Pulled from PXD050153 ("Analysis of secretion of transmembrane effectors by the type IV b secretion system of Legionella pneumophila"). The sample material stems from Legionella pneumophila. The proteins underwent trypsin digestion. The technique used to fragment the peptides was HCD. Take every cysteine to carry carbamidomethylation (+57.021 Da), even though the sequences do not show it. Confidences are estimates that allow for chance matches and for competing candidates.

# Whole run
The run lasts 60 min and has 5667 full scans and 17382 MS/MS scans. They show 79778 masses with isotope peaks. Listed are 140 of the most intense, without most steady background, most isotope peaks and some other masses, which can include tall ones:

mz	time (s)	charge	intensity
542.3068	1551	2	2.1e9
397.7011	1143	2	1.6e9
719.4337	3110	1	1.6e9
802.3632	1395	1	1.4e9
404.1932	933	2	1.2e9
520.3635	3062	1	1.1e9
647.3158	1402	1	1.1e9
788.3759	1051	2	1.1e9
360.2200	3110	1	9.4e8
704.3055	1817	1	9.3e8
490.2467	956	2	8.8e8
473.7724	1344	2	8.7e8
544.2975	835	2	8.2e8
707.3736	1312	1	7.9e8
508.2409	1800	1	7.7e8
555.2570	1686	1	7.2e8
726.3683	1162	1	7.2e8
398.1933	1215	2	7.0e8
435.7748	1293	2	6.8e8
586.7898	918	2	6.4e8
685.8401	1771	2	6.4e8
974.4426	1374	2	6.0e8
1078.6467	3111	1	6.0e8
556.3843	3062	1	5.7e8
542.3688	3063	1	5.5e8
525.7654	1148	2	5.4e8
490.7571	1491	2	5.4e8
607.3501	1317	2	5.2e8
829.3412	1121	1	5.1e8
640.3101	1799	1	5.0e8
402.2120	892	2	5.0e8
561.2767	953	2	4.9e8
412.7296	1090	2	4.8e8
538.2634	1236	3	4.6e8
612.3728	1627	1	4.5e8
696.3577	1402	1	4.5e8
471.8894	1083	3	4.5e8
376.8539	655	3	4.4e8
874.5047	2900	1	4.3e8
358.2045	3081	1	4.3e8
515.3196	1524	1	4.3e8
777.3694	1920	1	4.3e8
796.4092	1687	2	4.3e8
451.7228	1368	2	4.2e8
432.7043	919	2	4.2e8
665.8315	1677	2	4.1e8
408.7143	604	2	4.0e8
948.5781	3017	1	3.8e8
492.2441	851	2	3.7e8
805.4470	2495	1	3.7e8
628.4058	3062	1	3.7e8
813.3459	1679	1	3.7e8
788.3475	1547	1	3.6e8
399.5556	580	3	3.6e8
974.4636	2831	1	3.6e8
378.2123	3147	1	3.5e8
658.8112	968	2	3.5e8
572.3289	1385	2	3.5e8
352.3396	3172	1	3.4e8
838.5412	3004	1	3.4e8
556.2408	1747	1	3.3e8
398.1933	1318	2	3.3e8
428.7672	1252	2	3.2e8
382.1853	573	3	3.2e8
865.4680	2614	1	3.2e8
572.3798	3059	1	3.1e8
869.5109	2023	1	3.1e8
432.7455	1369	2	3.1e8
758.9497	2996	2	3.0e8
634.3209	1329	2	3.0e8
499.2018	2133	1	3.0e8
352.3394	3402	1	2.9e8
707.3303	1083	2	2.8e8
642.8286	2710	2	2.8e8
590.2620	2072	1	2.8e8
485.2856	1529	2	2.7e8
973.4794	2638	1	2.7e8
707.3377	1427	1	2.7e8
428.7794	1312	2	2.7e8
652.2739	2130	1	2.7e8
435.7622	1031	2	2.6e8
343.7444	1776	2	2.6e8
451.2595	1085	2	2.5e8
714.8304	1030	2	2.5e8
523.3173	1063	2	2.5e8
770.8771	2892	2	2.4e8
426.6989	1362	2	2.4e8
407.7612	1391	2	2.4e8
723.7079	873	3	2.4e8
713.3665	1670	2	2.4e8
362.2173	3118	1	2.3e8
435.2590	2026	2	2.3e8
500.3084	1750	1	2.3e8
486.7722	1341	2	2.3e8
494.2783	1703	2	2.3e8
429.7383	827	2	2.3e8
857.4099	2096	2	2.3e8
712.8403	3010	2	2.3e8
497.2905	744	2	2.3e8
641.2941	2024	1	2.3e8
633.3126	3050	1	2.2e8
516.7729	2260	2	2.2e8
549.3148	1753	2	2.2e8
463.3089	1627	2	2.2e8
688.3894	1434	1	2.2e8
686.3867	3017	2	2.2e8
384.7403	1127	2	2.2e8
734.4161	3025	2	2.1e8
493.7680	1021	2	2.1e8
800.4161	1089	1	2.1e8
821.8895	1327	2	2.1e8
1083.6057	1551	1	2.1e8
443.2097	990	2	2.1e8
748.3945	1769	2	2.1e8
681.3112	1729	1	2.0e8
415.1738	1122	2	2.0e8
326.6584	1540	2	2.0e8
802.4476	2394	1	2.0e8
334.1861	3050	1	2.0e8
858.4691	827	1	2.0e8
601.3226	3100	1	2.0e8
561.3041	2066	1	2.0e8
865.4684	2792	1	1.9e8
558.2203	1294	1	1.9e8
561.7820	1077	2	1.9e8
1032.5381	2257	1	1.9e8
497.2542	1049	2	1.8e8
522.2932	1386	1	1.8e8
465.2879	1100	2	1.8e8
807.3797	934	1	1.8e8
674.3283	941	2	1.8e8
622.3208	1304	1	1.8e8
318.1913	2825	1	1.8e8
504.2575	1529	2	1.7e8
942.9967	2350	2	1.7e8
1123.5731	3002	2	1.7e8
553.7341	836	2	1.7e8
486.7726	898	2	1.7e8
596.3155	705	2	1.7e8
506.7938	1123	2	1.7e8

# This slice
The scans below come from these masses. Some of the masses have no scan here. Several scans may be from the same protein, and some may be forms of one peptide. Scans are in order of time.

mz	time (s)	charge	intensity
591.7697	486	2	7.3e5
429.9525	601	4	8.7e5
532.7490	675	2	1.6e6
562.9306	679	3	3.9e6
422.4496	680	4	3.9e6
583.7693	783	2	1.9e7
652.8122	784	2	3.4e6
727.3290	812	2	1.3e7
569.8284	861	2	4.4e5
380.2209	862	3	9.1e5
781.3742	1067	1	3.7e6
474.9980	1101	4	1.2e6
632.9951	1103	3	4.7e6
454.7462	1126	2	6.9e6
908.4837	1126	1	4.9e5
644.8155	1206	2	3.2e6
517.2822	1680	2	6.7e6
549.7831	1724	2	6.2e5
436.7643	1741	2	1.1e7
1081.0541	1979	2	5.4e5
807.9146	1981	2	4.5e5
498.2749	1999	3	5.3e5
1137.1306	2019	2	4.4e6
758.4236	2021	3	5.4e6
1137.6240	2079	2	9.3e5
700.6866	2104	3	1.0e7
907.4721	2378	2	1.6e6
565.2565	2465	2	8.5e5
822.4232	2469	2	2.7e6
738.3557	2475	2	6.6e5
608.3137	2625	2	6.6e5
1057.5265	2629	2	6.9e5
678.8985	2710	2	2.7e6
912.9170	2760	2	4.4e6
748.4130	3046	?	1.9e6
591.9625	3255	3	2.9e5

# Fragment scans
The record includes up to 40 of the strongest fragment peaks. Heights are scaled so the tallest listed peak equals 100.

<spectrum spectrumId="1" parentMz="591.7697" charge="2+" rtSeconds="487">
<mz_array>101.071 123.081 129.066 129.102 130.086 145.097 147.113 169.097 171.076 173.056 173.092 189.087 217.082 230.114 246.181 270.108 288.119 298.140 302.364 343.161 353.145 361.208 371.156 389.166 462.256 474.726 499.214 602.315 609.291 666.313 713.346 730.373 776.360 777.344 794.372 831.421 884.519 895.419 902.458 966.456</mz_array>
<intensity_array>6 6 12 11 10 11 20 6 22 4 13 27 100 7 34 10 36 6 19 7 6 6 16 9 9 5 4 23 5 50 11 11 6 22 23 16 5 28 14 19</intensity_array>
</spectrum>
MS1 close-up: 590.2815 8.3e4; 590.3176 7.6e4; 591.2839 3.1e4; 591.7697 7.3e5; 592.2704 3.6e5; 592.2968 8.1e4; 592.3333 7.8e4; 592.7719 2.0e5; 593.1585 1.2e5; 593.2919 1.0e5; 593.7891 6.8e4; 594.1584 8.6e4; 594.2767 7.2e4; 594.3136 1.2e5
Ranking:
* TDATQGM(+15.99)TDVK (prob. 99%)
Protein: Catalase-peroxidase 2 (katG2, Q9WXB9)
Assignments:
101.071  Q immonium
129.102  y1-H2O
130.086  y1-NH3
145.097  int AT-CO
147.113  y1
173.092  int AT
189.087  a2
217.082  b2
230.114  int TQ
246.181  y2
270.108  b3-H2O
288.119  b3
361.208  y3
371.156  b4-H2O
389.166  b4
462.256  y4
474.726  y9-H2O++
499.214  b5-H2O
602.315  y6-CH4SO
609.291  y5
666.313  y6
730.373  y7-CH4SO
776.360  y7-H2O
777.344  y7-NH3
794.372  y7
831.421  y8-CH4SO
895.419  y8
902.458  y9-CH4SO
966.456  y9

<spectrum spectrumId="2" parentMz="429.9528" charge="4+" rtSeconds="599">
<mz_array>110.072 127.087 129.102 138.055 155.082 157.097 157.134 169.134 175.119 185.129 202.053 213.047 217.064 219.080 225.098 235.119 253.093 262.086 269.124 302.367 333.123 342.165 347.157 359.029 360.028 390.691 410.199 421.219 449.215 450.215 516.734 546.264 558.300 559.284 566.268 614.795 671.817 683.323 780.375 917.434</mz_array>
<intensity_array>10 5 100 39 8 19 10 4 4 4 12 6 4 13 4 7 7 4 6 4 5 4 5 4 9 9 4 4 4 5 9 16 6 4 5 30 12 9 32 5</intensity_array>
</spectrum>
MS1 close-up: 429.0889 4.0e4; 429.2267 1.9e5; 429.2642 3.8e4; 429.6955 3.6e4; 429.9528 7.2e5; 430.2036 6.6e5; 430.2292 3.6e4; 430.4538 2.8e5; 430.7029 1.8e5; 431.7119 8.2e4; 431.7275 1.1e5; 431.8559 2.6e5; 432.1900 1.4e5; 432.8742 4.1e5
Ranking:
* GVAM(+15.99)NPVDHPHGGGE(+14.02)GR (prob. 85%)
Protein: Large ribosomal subunit protein uL2 (rplB, Q5ZYP0)
Assignments:
110.072  H immonium
129.102  a2
157.097  b2
175.119  y1
219.080  int AM(+15.99)
225.098  int DH-CO
235.119  int HP
253.093  int DH
262.086  int M(+15.99)N
333.123  int AM(+15.99)N
342.165  y7++
390.691  y8++
410.199  y12+++
449.215  int PVDH
450.215  y9-H2O++
516.734  y10++
546.264  y6
566.268  y11++
614.795  y12++
671.817  y13++
683.323  y7
780.375  y8
917.434  y9

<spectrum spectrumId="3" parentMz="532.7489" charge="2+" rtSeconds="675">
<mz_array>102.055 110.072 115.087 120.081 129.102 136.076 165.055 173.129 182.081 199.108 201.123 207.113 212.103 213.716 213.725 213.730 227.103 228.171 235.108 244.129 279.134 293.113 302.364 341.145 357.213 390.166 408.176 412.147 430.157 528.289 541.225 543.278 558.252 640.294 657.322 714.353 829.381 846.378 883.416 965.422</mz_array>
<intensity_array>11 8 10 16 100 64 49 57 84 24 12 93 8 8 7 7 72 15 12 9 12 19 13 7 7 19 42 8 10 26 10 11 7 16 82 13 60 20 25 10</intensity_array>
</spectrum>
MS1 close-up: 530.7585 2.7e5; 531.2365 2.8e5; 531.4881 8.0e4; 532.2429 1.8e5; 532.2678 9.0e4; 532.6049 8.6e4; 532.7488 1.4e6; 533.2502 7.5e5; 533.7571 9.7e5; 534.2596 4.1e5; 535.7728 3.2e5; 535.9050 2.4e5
Ranking:
* VKEGENPEY (prob. 99%)
Protein: Small ribosomal subunit protein bS21 (rpsU, Q5ZT07)
Assignments:
102.055  E immonium
136.076  Y immonium
182.081  y1
199.108  b4-NH3++
228.171  b2
293.113  y2-H2O
341.145  int ENP
357.213  b3
390.166  y3-H2O
408.176  y3
430.157  int EGEN
543.278  b5
640.294  b6-NH3
657.322  b6
883.416  b8
965.422  y8

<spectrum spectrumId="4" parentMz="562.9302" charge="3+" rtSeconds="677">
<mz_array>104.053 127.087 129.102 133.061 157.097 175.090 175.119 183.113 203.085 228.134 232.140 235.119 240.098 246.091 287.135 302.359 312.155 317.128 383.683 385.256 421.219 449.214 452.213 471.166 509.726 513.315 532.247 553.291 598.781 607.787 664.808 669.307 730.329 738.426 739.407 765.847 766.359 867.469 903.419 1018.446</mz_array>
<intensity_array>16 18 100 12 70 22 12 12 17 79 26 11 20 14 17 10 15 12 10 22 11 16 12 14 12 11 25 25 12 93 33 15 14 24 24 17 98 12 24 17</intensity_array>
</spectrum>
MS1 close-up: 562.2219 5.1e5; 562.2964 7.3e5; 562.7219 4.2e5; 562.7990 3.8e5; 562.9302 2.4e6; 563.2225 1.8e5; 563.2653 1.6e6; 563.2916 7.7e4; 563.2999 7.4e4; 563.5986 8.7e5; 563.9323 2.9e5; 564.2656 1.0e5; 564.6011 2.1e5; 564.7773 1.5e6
Ranking:
* GVAMNPVDHPHGGGEGR (prob. 99%)
Protein: Large ribosomal subunit protein uL2 (rplB, Q5ZYP0)
Assignments:
104.053  M immonium
129.102  a2
157.097  b2
175.090  int AM-CO
175.119  y1
203.085  int AM
228.134  b3
232.140  y2
235.119  int HP
246.091  int MN
312.155  int PVD
317.128  int AMN
383.683  y8++
449.214  int PVDH
452.213  y9++
509.726  y10++
532.247  y6
598.781  y12-H2O++
607.787  y12++
664.808  y13++
669.307  y7
730.329  y14++
765.847  y15++
766.359  y8
903.419  y9
1018.446  y10

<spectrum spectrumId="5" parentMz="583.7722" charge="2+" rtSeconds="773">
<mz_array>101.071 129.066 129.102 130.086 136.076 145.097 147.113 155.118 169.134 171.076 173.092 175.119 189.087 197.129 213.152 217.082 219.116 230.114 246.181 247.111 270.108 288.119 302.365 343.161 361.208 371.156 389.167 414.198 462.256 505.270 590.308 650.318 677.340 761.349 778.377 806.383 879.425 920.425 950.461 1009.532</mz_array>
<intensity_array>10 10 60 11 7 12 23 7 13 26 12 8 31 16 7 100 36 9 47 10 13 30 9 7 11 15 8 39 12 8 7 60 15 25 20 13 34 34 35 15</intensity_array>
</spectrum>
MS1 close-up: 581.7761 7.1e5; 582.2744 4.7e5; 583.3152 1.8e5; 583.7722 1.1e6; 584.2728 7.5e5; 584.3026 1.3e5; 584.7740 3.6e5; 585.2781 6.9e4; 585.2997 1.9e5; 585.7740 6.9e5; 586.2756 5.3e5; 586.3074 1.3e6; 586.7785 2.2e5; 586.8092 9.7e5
Relative to scan 1, this peptide measures about 15.99 Da lighter. Recurring here: scan 1's b2, b3, b4, y1, y2, y3 and y4. Shifted by that mass: that scan's y6 to 650.318, y7 to 778.377, y8 to 879.425, y9 to 950.461.
Ranking:
* TDATQGMTDVK (prob. 99%)
Protein: Catalase-peroxidase 2 (katG2, Q9WXB9)
Assignments:
101.071  Q immonium
129.102  y1-H2O
130.086  y1-NH3
145.097  int AT-CO
147.113  y1
173.092  int AT
189.087  a2
217.082  b2
230.114  int TQ
246.181  y2
270.108  b3-H2O
288.119  b3
361.208  y3
371.156  b4-H2O
389.167  b4
462.256  y4
650.318  y6
761.349  y7-NH3
778.377  y7
879.425  y8
950.461  y9

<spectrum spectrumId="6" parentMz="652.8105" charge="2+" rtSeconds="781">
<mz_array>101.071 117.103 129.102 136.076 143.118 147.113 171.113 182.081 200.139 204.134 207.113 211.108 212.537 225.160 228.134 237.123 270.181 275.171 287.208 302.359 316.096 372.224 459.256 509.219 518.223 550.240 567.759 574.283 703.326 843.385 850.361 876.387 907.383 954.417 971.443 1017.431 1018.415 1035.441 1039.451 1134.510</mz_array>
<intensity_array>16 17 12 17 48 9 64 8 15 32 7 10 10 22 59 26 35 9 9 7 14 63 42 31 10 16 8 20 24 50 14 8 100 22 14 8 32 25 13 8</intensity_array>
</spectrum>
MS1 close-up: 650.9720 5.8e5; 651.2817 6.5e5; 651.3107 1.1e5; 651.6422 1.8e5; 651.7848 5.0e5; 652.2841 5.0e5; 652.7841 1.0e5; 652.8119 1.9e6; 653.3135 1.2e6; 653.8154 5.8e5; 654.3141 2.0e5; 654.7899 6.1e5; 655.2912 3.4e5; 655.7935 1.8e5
Ranking:
* GLVQGM(+15.99)EDSPAGK (prob. 99%)
Protein: Elongation factor G (fusA, Q5ZYP6)
Assignments:
101.071  Q immonium
129.102  y1-H2O
143.118  a2
147.113  y1
171.113  b2
200.139  int VQ-CO
204.134  y2
228.134  int VQ
270.181  b3
275.171  y3
372.224  y4
459.256  y5
509.219  y10-H2O++
518.223  y10++
567.759  y11++
574.283  y6
703.326  y7
843.385  y9-CH4SO
850.361  y8
907.383  y9
971.443  y10-CH4SO
1017.431  y10-H2O
1018.415  y10-NH3
1035.441  y10
1134.510  y11

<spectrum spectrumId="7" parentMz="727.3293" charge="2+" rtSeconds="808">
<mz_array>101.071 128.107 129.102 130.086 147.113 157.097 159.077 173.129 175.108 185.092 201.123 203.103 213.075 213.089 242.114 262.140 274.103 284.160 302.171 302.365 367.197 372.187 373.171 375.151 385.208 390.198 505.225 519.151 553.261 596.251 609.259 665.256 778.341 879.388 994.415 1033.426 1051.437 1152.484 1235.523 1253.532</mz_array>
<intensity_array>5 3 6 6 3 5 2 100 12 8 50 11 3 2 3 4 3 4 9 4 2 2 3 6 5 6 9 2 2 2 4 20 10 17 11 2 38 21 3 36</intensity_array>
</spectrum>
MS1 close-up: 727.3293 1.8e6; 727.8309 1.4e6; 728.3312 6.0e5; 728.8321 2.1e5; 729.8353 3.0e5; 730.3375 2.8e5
Ranking:
* TVTTGDTLCDQDK (prob. 99%)
Protein: Elongation factor G (fusA, Q5ZYP6)
Assignments:
101.071  Q immonium
129.102  y1-H2O
130.086  y1-NH3
147.113  y1
159.077  int TG
173.129  a2
175.108  int TT-CO
185.092  int TT-H2O
201.123  b2
203.103  int TT
262.140  y2
274.103  int TGD
284.160  b3-H2O
302.171  b3
372.187  y3-H2O
373.171  y3-NH3
375.151  int TTGD
385.208  b4-H2O
390.198  y3
505.225  y4
519.151  int CDQD
665.256  y5
778.341  y6
879.388  y7
994.415  y8
1033.426  y9-H2O
1051.437  y9
1152.484  y10
1235.523  y11-H2O
1253.532  y11

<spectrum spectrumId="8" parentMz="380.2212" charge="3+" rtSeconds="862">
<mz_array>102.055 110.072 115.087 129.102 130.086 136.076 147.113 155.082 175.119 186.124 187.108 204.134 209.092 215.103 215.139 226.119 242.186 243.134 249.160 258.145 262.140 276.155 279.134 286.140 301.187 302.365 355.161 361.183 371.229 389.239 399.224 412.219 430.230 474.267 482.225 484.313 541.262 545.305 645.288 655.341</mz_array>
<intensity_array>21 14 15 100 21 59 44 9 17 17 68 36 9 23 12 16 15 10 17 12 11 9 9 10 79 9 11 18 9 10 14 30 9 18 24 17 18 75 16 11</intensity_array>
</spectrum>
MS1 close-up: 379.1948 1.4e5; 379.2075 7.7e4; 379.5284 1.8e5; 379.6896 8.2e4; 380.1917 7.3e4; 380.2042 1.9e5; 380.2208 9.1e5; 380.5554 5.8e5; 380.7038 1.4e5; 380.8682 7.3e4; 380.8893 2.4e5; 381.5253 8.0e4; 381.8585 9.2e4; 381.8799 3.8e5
Ranking:
* LKIEPQEPGK (prob. 99%)
Protein: Elongation factor G (fusA, Q5ZYP6)
Assignments:
102.055  E immonium
129.102  y1-H2O
130.086  y1-NH3
147.113  y1
186.124  y2-H2O
187.108  y2-NH3
204.134  y2
242.186  b2
301.187  y3
355.161  int EPQ
371.229  int KIE
412.219  y4-H2O
430.230  y4
484.313  b4
541.262  y5-NH3
655.341  y6

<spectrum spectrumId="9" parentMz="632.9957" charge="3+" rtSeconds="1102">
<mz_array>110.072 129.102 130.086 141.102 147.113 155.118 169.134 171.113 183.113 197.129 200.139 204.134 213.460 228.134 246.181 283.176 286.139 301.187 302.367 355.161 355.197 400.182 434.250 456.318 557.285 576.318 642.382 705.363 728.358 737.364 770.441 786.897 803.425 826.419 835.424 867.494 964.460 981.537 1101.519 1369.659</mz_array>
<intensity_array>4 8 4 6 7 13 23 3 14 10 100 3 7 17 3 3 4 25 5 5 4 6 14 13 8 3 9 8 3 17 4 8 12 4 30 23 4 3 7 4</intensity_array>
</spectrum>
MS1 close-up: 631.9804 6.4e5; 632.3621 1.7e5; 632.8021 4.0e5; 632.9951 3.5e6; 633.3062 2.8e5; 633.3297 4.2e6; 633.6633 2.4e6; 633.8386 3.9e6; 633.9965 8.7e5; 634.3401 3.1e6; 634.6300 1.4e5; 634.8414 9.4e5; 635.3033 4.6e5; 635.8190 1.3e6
Ranking:
* NIPVGTTIHCVEM(+15.99)KPGK (prob. 99%)
Protein: Large ribosomal subunit protein uL2 (rplB, Q5ZYP0)
Assignments:
110.072  H immonium
129.102  y1-H2O
130.086  y1-NH3
147.113  y1
169.134  int PV-CO
197.129  int PV
200.139  a2
204.134  y2
228.134  b2
283.176  y3-H2O
301.187  y3
355.197  int PVGT
557.285  y15+++
576.318  y5
705.363  y6
728.358  y13-H2O++
737.364  y13++
786.897  y14++
803.425  y15-CH4SO++
826.419  y15-H2O++
835.424  y15++
964.460  y8
1101.519  y9

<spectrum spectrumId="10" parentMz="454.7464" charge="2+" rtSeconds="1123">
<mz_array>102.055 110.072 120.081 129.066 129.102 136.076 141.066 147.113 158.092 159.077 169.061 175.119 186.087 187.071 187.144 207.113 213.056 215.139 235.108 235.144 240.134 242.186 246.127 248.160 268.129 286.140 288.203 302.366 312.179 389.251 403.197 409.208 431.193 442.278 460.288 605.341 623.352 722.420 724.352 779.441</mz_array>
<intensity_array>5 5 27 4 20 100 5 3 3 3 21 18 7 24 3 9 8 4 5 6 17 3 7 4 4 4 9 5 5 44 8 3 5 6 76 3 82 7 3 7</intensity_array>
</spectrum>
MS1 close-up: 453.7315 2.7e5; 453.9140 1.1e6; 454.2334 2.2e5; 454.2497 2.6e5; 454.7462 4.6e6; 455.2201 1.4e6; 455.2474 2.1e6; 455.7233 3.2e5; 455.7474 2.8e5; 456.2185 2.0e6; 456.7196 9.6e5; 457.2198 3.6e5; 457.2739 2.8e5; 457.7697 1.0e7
Ranking:
* EGVYATLR (prob. 99%)
Protein: Large ribosomal subunit protein uL2 (rplB, Q5ZYP0)
Assignments:
102.055  a1
136.076  Y immonium
158.092  y1-NH3
159.077  a2
169.061  b2-H2O
175.119  y1
187.071  b2
187.144  int TL-CO
207.113  int YA-CO
215.139  int TL
235.108  int YA
268.129  b3-H2O
286.140  b3
288.203  y2
312.179  y5++
389.251  y3
431.193  b4-H2O
442.278  y4-H2O
460.288  y4
605.341  y5-H2O
623.352  y5
722.420  y6
779.441  y7

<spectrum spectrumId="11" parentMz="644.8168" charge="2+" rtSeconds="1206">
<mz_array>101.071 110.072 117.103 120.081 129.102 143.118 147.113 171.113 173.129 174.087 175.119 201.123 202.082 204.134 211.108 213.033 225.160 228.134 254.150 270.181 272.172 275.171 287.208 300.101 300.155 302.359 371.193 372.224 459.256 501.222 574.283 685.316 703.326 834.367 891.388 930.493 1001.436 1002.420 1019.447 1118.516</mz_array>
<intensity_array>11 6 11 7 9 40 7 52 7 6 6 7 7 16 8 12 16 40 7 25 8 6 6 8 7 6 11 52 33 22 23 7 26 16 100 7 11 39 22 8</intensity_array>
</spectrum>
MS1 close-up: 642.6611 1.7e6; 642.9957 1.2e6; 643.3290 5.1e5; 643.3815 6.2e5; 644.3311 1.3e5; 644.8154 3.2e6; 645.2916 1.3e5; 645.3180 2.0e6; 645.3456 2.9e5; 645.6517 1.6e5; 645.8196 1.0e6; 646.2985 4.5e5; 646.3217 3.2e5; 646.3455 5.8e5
Relative to scan 6, this peptide measures about 15.99 Da lighter. Shared peaks include that scan's b3, y1, y2, y3, y4, y5, y6 and y7. Moved by the same mass: that scan's y8 to 834.367, y9 to 891.388, y10 to 1019.447, y11 to 1118.516.
Ranking:
* GLVQGMEDSPAGK (prob. 99%)
Protein: Elongation factor G (fusA, Q5ZYP6)
Assignments:
101.071  Q immonium
129.102  y1-H2O
143.118  a2
147.113  y1
171.113  b2
204.134  y2
228.134  int VQ
270.181  b3
275.171  y3
372.224  y4
459.256  y5
501.222  y10-H2O++
574.283  y6
685.316  y7-H2O
703.326  y7
834.367  y8
891.388  y9
1001.436  y10-H2O
1002.420  y10-NH3
1019.447  y10
1118.516  y11

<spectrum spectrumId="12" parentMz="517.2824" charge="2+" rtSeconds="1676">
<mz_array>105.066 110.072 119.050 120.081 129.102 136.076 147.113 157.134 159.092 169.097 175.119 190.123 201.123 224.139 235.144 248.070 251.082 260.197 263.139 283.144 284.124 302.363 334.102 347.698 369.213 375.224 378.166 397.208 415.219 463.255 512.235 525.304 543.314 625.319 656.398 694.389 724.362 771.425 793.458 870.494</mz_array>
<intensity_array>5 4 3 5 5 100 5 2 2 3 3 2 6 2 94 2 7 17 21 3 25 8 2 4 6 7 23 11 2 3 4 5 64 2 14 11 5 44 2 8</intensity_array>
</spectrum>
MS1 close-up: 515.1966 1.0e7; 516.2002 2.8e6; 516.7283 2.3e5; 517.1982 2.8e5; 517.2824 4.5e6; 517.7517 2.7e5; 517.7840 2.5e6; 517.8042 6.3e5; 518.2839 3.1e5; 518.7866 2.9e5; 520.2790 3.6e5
Ranking:
* YVDIPADLK (prob. 99%)
Protein: Elongation factor G (fusA, Q5ZYP6)
Assignments:
129.102  y1-H2O
136.076  Y immonium
147.113  y1
169.097  int PA
235.144  a2
260.197  y2
263.139  b2
284.124  int PAD
375.224  y3
378.166  b3
397.208  int DIPA
525.304  y5-H2O
543.314  y5
656.398  y6
771.425  y7
870.494  y8

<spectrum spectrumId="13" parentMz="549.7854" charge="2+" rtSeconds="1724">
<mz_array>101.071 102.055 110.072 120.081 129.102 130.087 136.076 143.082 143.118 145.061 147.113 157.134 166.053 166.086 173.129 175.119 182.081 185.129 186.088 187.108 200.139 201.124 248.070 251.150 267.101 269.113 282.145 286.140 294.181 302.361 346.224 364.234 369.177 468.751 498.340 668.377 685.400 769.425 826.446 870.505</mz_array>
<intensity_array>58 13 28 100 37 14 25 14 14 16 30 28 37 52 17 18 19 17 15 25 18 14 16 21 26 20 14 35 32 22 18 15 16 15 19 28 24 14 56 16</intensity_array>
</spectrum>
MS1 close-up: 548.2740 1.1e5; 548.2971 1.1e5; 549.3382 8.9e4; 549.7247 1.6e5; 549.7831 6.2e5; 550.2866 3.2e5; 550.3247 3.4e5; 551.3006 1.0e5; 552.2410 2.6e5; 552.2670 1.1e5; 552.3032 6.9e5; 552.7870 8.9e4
Ranking:
* GSQGTGGFLFK (prob. 99%)
Protein: Protein-export membrane protein SecG (secG, A0A1S0VIN1)
Assignments:
101.071  Q immonium
120.081  F immonium
129.102  y1-H2O
130.087  y1-NH3
145.061  b2
147.113  y1
294.181  y2
468.751  y9-H2O++
668.377  y6
769.425  y7
826.446  y8

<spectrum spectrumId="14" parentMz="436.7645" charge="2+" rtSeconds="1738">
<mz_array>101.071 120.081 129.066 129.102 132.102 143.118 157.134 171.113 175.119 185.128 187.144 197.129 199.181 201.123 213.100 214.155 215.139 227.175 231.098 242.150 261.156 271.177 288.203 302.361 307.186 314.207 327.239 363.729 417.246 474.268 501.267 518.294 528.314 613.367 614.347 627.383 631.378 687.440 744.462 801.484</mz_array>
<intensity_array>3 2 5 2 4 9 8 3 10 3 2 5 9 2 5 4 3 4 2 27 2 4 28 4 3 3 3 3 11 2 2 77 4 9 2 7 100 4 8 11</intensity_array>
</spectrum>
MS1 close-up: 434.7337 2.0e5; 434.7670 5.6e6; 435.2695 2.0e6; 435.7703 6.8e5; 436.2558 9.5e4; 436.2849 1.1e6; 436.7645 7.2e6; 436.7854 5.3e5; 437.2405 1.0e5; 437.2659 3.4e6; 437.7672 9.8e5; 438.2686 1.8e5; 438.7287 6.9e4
Ranking:
* AGILTELR (prob. 99%)
Protein: Small ribosomal subunit protein bS21 (rpsU, Q5ZT07)
Assignments:
101.071  a2
129.066  b2
143.118  int GI-CO
171.113  int GI
175.119  y1
187.144  int LT-CO
197.129  int LT-H2O
199.181  int IL-CO
214.155  a3
215.139  int LT
227.175  int IL
231.098  int TE
242.150  b3
271.177  y2-NH3
288.203  y2
307.186  y5-H2O++
363.729  y6-H2O++
417.246  y3
501.267  y4-NH3
518.294  y4
613.367  y5-H2O
614.347  y5-NH3
631.378  y5
744.462  y6
801.484  y7

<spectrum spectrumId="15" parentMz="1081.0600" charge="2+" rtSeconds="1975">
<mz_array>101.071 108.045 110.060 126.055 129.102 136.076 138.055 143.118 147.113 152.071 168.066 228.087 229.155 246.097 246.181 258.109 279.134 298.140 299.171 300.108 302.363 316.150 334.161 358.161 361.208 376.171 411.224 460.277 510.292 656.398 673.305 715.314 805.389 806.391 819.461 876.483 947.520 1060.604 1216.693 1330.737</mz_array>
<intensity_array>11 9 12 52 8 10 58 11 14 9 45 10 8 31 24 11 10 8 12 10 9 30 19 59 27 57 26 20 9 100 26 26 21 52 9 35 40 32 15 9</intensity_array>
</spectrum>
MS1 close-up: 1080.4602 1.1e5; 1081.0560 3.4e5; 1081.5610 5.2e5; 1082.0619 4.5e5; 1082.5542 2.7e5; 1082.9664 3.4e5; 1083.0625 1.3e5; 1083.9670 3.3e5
Ranking:
* GIQEQM(+15.99)QNGVIAGYPVVDVK (prob. 90%)
Protein: Elongation factor G (fusA, Q5ZYP6)
Assignments:
101.071  Q immonium
129.102  y1-H2O
136.076  Y immonium
143.118  a2
147.113  y1
229.155  y2-NH3
246.181  y2
299.171  b3
361.208  y3
411.224  int PVVD
460.277  y4
510.292  int PVVDV
656.398  y6
819.461  y7
876.483  y8
947.520  y9
1060.604  y10
1216.693  y12
1330.737  y13

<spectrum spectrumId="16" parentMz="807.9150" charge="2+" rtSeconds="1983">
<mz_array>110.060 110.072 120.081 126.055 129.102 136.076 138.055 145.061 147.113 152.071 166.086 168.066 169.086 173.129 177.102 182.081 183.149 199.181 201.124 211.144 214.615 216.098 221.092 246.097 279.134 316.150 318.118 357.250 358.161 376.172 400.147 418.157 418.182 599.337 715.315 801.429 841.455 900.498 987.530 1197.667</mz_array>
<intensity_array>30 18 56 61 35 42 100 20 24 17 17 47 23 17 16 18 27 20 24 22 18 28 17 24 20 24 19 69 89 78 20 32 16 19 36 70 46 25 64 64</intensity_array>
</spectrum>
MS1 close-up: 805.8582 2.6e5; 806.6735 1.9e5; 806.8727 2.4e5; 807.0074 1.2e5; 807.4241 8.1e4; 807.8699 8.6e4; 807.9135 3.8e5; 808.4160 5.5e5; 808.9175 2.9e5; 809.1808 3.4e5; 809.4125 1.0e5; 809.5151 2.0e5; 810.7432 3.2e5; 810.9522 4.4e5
Ranking:
* SGADSPISVGNCLPLK (prob. 99%)
Protein: Large ribosomal subunit protein uL2 (rplB, Q5ZYP0)
Assignments:
129.102  y1-H2O
145.061  b2
147.113  y1
216.098  b3
357.250  y3
400.147  b5-H2O
418.157  b5
599.337  y11++
801.429  y7
900.498  y8
987.530  y9
1197.667  y11

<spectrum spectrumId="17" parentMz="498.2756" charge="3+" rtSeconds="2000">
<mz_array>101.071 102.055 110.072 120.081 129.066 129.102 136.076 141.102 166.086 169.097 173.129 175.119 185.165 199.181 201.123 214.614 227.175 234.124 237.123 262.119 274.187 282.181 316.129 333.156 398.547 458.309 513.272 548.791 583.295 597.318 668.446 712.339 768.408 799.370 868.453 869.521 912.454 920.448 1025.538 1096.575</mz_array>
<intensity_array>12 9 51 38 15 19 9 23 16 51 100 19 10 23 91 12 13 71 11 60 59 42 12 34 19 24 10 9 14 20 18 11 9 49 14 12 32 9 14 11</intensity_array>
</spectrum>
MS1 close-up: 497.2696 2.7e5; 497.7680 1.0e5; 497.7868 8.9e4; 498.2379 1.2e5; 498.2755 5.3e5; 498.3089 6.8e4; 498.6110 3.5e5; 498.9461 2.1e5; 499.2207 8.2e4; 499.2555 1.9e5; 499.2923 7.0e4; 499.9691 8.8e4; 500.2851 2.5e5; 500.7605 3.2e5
Ranking:
* SLVPALISEGHDVR (prob. 50%)
* SLVPALLSEGHDVR (prob. 50%)
The sequence fits with Ile and with Leu.
Protein: NAD-dependent dehydratase (C3928_04530, A0A2S6F1M9)
Assignments (best match):
102.055  E immonium
110.072  H immonium
141.102  int PA-CO
169.097  int PA
173.129  a2
175.119  y1
199.181  int LI-CO
201.123  b2
227.175  int LI
274.187  y2
282.181  b3-H2O
398.547  y11+++
513.272  y9++
548.791  y10++
583.295  y5
597.318  y11++
712.339  y6
799.370  y7
912.454  y8
1025.538  y9
1096.575  y10

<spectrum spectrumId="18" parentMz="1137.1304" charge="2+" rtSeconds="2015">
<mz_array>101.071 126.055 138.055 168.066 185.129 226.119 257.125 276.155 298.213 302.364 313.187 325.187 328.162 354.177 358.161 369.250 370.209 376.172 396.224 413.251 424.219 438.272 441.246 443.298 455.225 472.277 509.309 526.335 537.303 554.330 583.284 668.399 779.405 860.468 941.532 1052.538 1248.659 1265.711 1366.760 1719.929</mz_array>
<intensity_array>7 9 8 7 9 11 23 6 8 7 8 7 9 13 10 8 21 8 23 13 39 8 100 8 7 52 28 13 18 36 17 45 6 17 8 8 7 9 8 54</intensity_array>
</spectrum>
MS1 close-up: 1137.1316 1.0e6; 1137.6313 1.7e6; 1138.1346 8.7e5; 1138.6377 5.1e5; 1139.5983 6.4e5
Ranking:
* AGQLAIPQQTGAPVSSVPVPVEK (prob. 90%)
Protein: Protein-export membrane protein SecG (secG, A0A1S0VIN1)
Assignments:
101.071  a2
185.129  int LA
226.119  int PQ
257.125  b3
276.155  y2
298.213  int LAI
313.187  int QLA
325.187  int GAPV
354.177  int PQQ
370.209  b4
413.251  a5
424.219  b5-NH3
441.246  b5
455.225  int PQQT
472.277  y4
526.335  a6
537.303  b6-NH3
554.330  b6
583.284  int PQQTGA
668.399  y6
860.468  y17++
941.532  y9
1265.711  y13
1366.760  y14
1719.929  y17

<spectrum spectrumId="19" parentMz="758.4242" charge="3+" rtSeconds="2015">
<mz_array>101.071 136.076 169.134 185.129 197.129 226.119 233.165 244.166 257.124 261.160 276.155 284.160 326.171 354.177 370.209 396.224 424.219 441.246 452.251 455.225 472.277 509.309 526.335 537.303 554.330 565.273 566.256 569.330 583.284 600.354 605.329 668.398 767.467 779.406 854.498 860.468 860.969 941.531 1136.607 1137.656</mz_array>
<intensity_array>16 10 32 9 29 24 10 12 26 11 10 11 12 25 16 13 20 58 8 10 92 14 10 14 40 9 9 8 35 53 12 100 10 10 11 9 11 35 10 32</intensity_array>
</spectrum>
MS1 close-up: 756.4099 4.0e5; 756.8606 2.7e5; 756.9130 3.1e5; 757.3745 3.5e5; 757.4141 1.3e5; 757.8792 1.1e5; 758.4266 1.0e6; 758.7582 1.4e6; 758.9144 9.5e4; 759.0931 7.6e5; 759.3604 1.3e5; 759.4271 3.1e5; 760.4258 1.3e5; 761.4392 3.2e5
Same neutral mass as scan 18, at another charge and at about the same time. Shared peaks include scan 18's b4, b5, b6, y2, y4, y6, y9 and y17++.
Ranking:
* AGQLAIPQQTGAPVSSVPVPVEK (prob. 99%)
Protein: Protein-export membrane protein SecG (secG, A0A1S0VIN1)
Assignments:
101.071  a2
169.134  int PV-CO
185.129  int LA
197.129  int PV
226.119  int PQ
257.124  b3
276.155  y2
284.160  int PVS
326.171  int PVE
354.177  int PQQ
370.209  b4
424.219  b5-NH3
441.246  b5
455.225  int PQQT
472.277  y4
526.335  a6
537.303  b6-NH3
554.330  b6
569.330  y11++
583.284  int PQQTGA
668.398  y6
767.467  y7
854.498  y8
860.468  y17++
860.969  y17++ M+1
941.531  y9
1136.607  b12
1137.656  y11

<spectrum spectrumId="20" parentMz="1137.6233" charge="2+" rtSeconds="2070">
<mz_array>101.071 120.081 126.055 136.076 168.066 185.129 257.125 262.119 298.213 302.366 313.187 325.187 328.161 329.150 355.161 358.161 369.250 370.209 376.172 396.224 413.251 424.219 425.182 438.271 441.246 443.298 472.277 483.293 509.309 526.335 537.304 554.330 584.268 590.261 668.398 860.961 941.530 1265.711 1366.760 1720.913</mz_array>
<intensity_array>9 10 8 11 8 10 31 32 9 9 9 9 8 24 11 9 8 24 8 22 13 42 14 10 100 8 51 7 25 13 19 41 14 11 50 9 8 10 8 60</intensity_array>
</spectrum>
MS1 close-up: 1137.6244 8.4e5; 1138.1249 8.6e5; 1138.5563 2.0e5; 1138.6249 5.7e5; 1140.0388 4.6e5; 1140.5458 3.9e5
Ranking:
* AGQLAIPQQ(+0.98)TGAPVSSVPVPVEK (prob. 45%)
* AGQLAIPQ(+0.98)QTGAPVSSVPVPVEK (prob. 40%)
These differ only in where the modification sits.
Protein: Protein-export membrane protein SecG (secG, A0A1S0VIN1)
Assignments (best match):
101.071  a2
185.129  int LA
257.125  b3
298.213  int LAI
313.187  int QLA
325.187  int GAPV
355.161  int PQQ(+0.98)
370.209  b4
413.251  a5
424.219  b5-NH3
441.246  b5
472.277  y4
526.335  a6
537.304  b6-NH3
554.330  b6
584.268  int PQQ(+0.98)TGA
668.398  y6
860.961  y17++
941.530  y9
1265.711  y13
1366.760  y14
1720.913  y17

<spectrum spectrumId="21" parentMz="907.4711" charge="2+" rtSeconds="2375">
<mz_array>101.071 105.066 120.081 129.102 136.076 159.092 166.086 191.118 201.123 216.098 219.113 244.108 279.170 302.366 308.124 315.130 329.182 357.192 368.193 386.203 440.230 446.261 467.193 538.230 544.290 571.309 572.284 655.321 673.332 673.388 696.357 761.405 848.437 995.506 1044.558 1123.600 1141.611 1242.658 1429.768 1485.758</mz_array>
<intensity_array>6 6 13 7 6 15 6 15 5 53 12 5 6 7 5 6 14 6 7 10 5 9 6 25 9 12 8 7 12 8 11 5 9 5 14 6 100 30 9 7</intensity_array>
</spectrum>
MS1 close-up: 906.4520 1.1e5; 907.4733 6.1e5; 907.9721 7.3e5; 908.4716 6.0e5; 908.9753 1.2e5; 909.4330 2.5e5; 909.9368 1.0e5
Ranking:
* SQLGWTPPVSSIDGLEK (prob. 99%)
Protein: NAD-dependent dehydratase (C3928_04530, A0A2S6F1M9)
Assignments:
101.071  Q immonium
129.102  y1-H2O
159.092  W immonium
201.123  int SI
216.098  b2
244.108  int GW
329.182  b3
357.192  int LGW
368.193  b4-H2O
386.203  b4
446.261  y4
544.290  a5
571.309  y11++
572.284  b5
655.321  b6-H2O
673.332  b6
761.405  y7
848.437  y8
1044.558  y10
1123.600  y11-H2O
1141.611  y11
1242.658  y12
1485.758  y14

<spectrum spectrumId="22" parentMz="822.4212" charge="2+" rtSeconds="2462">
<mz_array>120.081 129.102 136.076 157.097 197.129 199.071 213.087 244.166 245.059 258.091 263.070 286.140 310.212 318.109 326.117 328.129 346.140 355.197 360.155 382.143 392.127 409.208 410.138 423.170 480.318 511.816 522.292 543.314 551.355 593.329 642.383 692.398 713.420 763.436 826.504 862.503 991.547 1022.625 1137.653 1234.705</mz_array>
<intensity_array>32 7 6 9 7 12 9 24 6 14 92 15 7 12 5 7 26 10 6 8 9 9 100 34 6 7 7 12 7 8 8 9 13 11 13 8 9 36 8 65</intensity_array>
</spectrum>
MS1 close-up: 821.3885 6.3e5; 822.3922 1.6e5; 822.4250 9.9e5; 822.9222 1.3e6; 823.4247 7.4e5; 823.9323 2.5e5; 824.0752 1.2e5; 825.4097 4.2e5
Ranking:
* M(+15.99)DFPDPVIAVAVEPK (prob. 99%)
Protein: Elongation factor G (fusA, Q5ZYP6)
Assignments:
120.081  F immonium
129.102  y1-H2O
197.129  int PV
199.071  b2-CH4SO
213.087  int PD
244.166  y2
245.059  b2-H2O
263.070  b2
310.212  int PVI
346.140  b3-CH4SO
355.197  y3-H2O
360.155  int DFP
382.143  a3
392.127  b3-H2O
409.208  int PDPV
410.138  b3
480.318  int PVIAV
511.816  y10++
522.292  int PDPVI
543.314  y5
551.355  int PVIAVA
593.329  int PDPVIA
642.383  y6
713.420  y7
826.504  y8
1022.625  y10
1137.653  y11
1234.705  y12

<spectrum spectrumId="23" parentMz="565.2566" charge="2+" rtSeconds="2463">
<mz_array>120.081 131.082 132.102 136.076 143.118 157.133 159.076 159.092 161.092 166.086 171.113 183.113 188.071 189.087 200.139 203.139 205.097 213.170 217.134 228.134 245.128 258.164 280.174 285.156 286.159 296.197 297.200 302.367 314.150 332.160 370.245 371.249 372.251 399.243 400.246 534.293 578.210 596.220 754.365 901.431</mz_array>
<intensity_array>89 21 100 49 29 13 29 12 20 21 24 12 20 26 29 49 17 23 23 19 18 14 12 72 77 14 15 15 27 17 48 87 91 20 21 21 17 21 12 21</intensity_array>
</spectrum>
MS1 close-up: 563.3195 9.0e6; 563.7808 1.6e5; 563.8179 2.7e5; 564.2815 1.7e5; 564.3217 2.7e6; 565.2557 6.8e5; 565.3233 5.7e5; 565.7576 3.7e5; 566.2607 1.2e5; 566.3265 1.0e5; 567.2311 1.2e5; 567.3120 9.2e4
Ranking:
* TSYDEPFSAL (prob. 75%)
Protein: Elongation factor G (fusA, Q5ZYP6), if the peptide is right
Assignments:
120.081  F immonium
132.102  y1
136.076  Y immonium
161.092  a2
189.087  b2
203.139  y2
314.150  int PFS-H2O
332.160  int PFS
534.293  y5
578.210  b5-H2O
596.220  b5

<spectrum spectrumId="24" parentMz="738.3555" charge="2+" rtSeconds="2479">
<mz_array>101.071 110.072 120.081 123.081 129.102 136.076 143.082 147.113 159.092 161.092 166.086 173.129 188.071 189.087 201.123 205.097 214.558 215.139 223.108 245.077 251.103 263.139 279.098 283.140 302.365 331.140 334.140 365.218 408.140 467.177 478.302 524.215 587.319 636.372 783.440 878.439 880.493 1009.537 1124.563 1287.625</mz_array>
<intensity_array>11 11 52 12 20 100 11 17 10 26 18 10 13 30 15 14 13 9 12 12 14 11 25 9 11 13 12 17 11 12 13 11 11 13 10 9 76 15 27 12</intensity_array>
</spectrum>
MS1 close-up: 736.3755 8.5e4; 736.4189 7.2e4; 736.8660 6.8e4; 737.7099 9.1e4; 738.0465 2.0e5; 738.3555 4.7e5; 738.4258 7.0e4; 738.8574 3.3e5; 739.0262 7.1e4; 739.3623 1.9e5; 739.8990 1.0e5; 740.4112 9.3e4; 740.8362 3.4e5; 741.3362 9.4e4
Ranking:
* TSYDEPFSALAFK (prob. 99%)
Protein: Elongation factor G (fusA, Q5ZYP6)
Assignments:
120.081  F immonium
129.102  y1-H2O
136.076  Y immonium
147.113  y1
161.092  a2
189.087  b2
223.108  int SY-CO
245.077  int DE
251.103  int SY
279.098  int YD
334.140  b3-H2O
365.218  y3
408.140  int YDE
467.177  b4
478.302  y4
587.319  int PFSALA
636.372  y6
783.440  y7
880.493  y8
1009.537  y9
1124.563  y10
1287.625  y11

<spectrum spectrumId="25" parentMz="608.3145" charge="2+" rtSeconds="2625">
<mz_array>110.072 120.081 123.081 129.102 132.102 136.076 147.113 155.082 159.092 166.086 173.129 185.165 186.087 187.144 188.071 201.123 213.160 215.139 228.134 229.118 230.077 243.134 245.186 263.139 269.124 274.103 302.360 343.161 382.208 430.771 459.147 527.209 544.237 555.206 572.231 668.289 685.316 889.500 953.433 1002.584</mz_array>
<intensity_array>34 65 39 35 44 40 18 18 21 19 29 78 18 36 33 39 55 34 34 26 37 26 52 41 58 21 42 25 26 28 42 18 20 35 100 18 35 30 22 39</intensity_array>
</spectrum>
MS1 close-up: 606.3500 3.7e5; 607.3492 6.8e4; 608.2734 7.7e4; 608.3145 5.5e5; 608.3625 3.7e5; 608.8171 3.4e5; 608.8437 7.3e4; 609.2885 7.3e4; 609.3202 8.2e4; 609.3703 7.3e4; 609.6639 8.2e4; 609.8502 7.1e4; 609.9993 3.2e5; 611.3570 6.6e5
Ranking: unidentified

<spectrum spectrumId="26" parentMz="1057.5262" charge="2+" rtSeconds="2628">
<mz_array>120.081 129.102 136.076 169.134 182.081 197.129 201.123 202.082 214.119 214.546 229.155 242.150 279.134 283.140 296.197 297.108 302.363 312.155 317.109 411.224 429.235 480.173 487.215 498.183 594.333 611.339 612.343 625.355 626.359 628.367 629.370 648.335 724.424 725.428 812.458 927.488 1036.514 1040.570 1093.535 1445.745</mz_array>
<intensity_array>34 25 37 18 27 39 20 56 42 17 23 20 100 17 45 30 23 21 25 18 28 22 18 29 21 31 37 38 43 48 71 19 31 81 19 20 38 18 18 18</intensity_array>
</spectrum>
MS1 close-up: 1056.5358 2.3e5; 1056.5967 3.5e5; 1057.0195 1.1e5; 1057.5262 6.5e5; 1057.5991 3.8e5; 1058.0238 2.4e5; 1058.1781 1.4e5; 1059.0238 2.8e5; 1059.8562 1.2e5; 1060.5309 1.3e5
Ranking: no reliable match

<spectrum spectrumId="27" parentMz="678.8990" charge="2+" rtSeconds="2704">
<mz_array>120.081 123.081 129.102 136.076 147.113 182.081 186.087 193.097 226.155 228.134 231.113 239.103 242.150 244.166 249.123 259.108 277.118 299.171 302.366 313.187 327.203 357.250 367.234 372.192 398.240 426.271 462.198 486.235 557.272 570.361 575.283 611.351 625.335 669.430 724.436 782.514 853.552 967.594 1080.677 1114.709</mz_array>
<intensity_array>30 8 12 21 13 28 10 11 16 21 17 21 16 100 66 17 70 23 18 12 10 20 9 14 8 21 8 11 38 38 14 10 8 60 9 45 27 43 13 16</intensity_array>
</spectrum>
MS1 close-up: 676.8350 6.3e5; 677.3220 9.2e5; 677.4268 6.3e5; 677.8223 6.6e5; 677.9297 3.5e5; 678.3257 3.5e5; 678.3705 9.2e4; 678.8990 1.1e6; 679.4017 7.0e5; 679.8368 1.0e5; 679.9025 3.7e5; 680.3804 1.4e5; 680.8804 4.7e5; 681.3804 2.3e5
Ranking:
* EFINAIVGGVIPK (prob. 99%)
Protein: Elongation factor G (fusA, Q5ZYP6)
Assignments:
120.081  F immonium
129.102  y1-H2O
147.113  y1
186.087  int NA
226.155  y2-H2O
228.134  int IN
244.166  y2
249.123  a2
259.108  b2-H2O
277.118  b2
299.171  int INA
313.187  int VGGV
327.203  int IVGG
357.250  y3
367.234  int GVIP
372.192  b3-H2O
398.240  int NAIV
486.235  b4-H2O
557.272  b5-H2O
570.361  y6
575.283  b5
669.430  y7
782.514  y8
853.552  y9
967.594  y10
1080.677  y11

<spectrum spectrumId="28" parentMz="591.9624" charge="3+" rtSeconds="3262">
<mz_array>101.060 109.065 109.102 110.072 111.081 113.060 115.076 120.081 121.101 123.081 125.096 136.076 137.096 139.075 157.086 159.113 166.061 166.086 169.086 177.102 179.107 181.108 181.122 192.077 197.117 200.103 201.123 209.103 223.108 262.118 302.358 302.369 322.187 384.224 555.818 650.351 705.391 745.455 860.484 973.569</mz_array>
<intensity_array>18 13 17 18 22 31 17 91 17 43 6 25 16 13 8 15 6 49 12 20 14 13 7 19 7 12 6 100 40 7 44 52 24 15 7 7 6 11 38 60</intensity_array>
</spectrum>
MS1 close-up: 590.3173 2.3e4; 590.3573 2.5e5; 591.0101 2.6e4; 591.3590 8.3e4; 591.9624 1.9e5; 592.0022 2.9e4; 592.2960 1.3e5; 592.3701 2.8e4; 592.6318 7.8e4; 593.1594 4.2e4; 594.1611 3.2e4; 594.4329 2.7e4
Ranking: unknown

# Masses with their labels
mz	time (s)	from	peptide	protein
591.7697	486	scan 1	TDATQGM(+15.99)TDVK	katG2
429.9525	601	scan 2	GVAM(+15.99)NPVDHPHGGGE(+14.02)GR	rplB
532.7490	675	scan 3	VKEGENPEY	rpsU
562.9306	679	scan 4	GVAMNPVDHPHGGGEGR	rplB
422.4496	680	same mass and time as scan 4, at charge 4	GVAMNPVDHPHGGGEGR	rplB
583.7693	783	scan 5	TDATQGMTDVK	katG2
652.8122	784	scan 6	GLVQGM(+15.99)EDSPAGK	fusA
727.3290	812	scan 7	TVTTGDTLCDQDK	fusA
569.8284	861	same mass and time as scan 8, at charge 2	LKIEPQEPGK	fusA
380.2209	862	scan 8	LKIEPQEPGK	fusA
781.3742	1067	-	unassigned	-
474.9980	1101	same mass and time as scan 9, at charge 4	NIPVGTTIHCVEM(+15.99)KPGK	rplB
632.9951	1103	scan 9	NIPVGTTIHCVEM(+15.99)KPGK	rplB
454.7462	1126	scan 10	EGVYATLR	rplB
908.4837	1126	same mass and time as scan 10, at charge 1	EGVYATLR	rplB
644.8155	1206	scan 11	GLVQGMEDSPAGK	fusA
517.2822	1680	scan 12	YVDIPADLK	fusA
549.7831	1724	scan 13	GSQGTGGFLFK	secG
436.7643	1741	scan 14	AGILTELR	rpsU
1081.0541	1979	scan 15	GIQEQM(+15.99)QNGVIAGYPVVDVK	fusA
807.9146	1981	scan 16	SGADSPISVGNCLPLK	rplB
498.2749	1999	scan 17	SLVPALISEGHDVR (I or L uncertain)	NAD-dependent dehydratase (A0A2S6F1M9)
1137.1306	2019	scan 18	AGQLAIPQQTGAPVSSVPVPVEK	secG
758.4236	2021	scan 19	AGQLAIPQQTGAPVSSVPVPVEK	secG
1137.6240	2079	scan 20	AGQLAIPQQ(+0.98)TGAPVSSVPVPVEK (site uncertain)	secG
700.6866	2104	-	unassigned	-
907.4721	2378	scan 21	SQLGWTPPVSSIDGLEK	NAD-dependent dehydratase (A0A2S6F1M9)
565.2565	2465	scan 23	TSYDEPFSAL (uncertain)	fusA, if the peptide is right
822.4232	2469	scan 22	M(+15.99)DFPDPVIAVAVEPK	fusA
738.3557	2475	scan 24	TSYDEPFSALAFK	fusA
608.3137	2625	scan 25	unassigned	-
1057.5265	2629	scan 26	unassigned	-
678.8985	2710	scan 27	EFINAIVGGVIPK	fusA
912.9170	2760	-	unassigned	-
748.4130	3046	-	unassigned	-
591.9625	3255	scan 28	unassigned	-

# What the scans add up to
- Scans 2, 4, 9, 10 and 16: 4 peptides of Large ribosomal subunit protein uL2 (rplB, Q5ZYP0). These scans cover residues 118-150, 168-175 and 222-238 of its 275 residues.
- Scans 3 and 14: 2 peptides of Small ribosomal subunit protein bS21 (rpsU, Q5ZT07). These scans cover residues 6-14 and 26-33 of its 79 residues.
- Scans 6, 7, 8, 11, 12, 15, 22, 24 and 27: 8 peptides of Elongation factor G (fusA, Q5ZYP6). These scans cover residues 202-210, 307-319, 386-398, 405-419, 515-524, 527-539, 548-567 and 632-644 of its 694 residues. Scan 23 may belong here too.
- Scans 13, 18, 19 and 20: 2 peptides of Protein-export membrane protein SecG (secG, A0A1S0VIN1). These scans cover residues 44-54 and 81-103 of its 107 residues.
- Scans 17 and 21: 2 peptides of NAD-dependent dehydratase (C3928_04530, A0A2S6F1M9). These scans cover residues 16-29 and 291-307 of its 318 residues.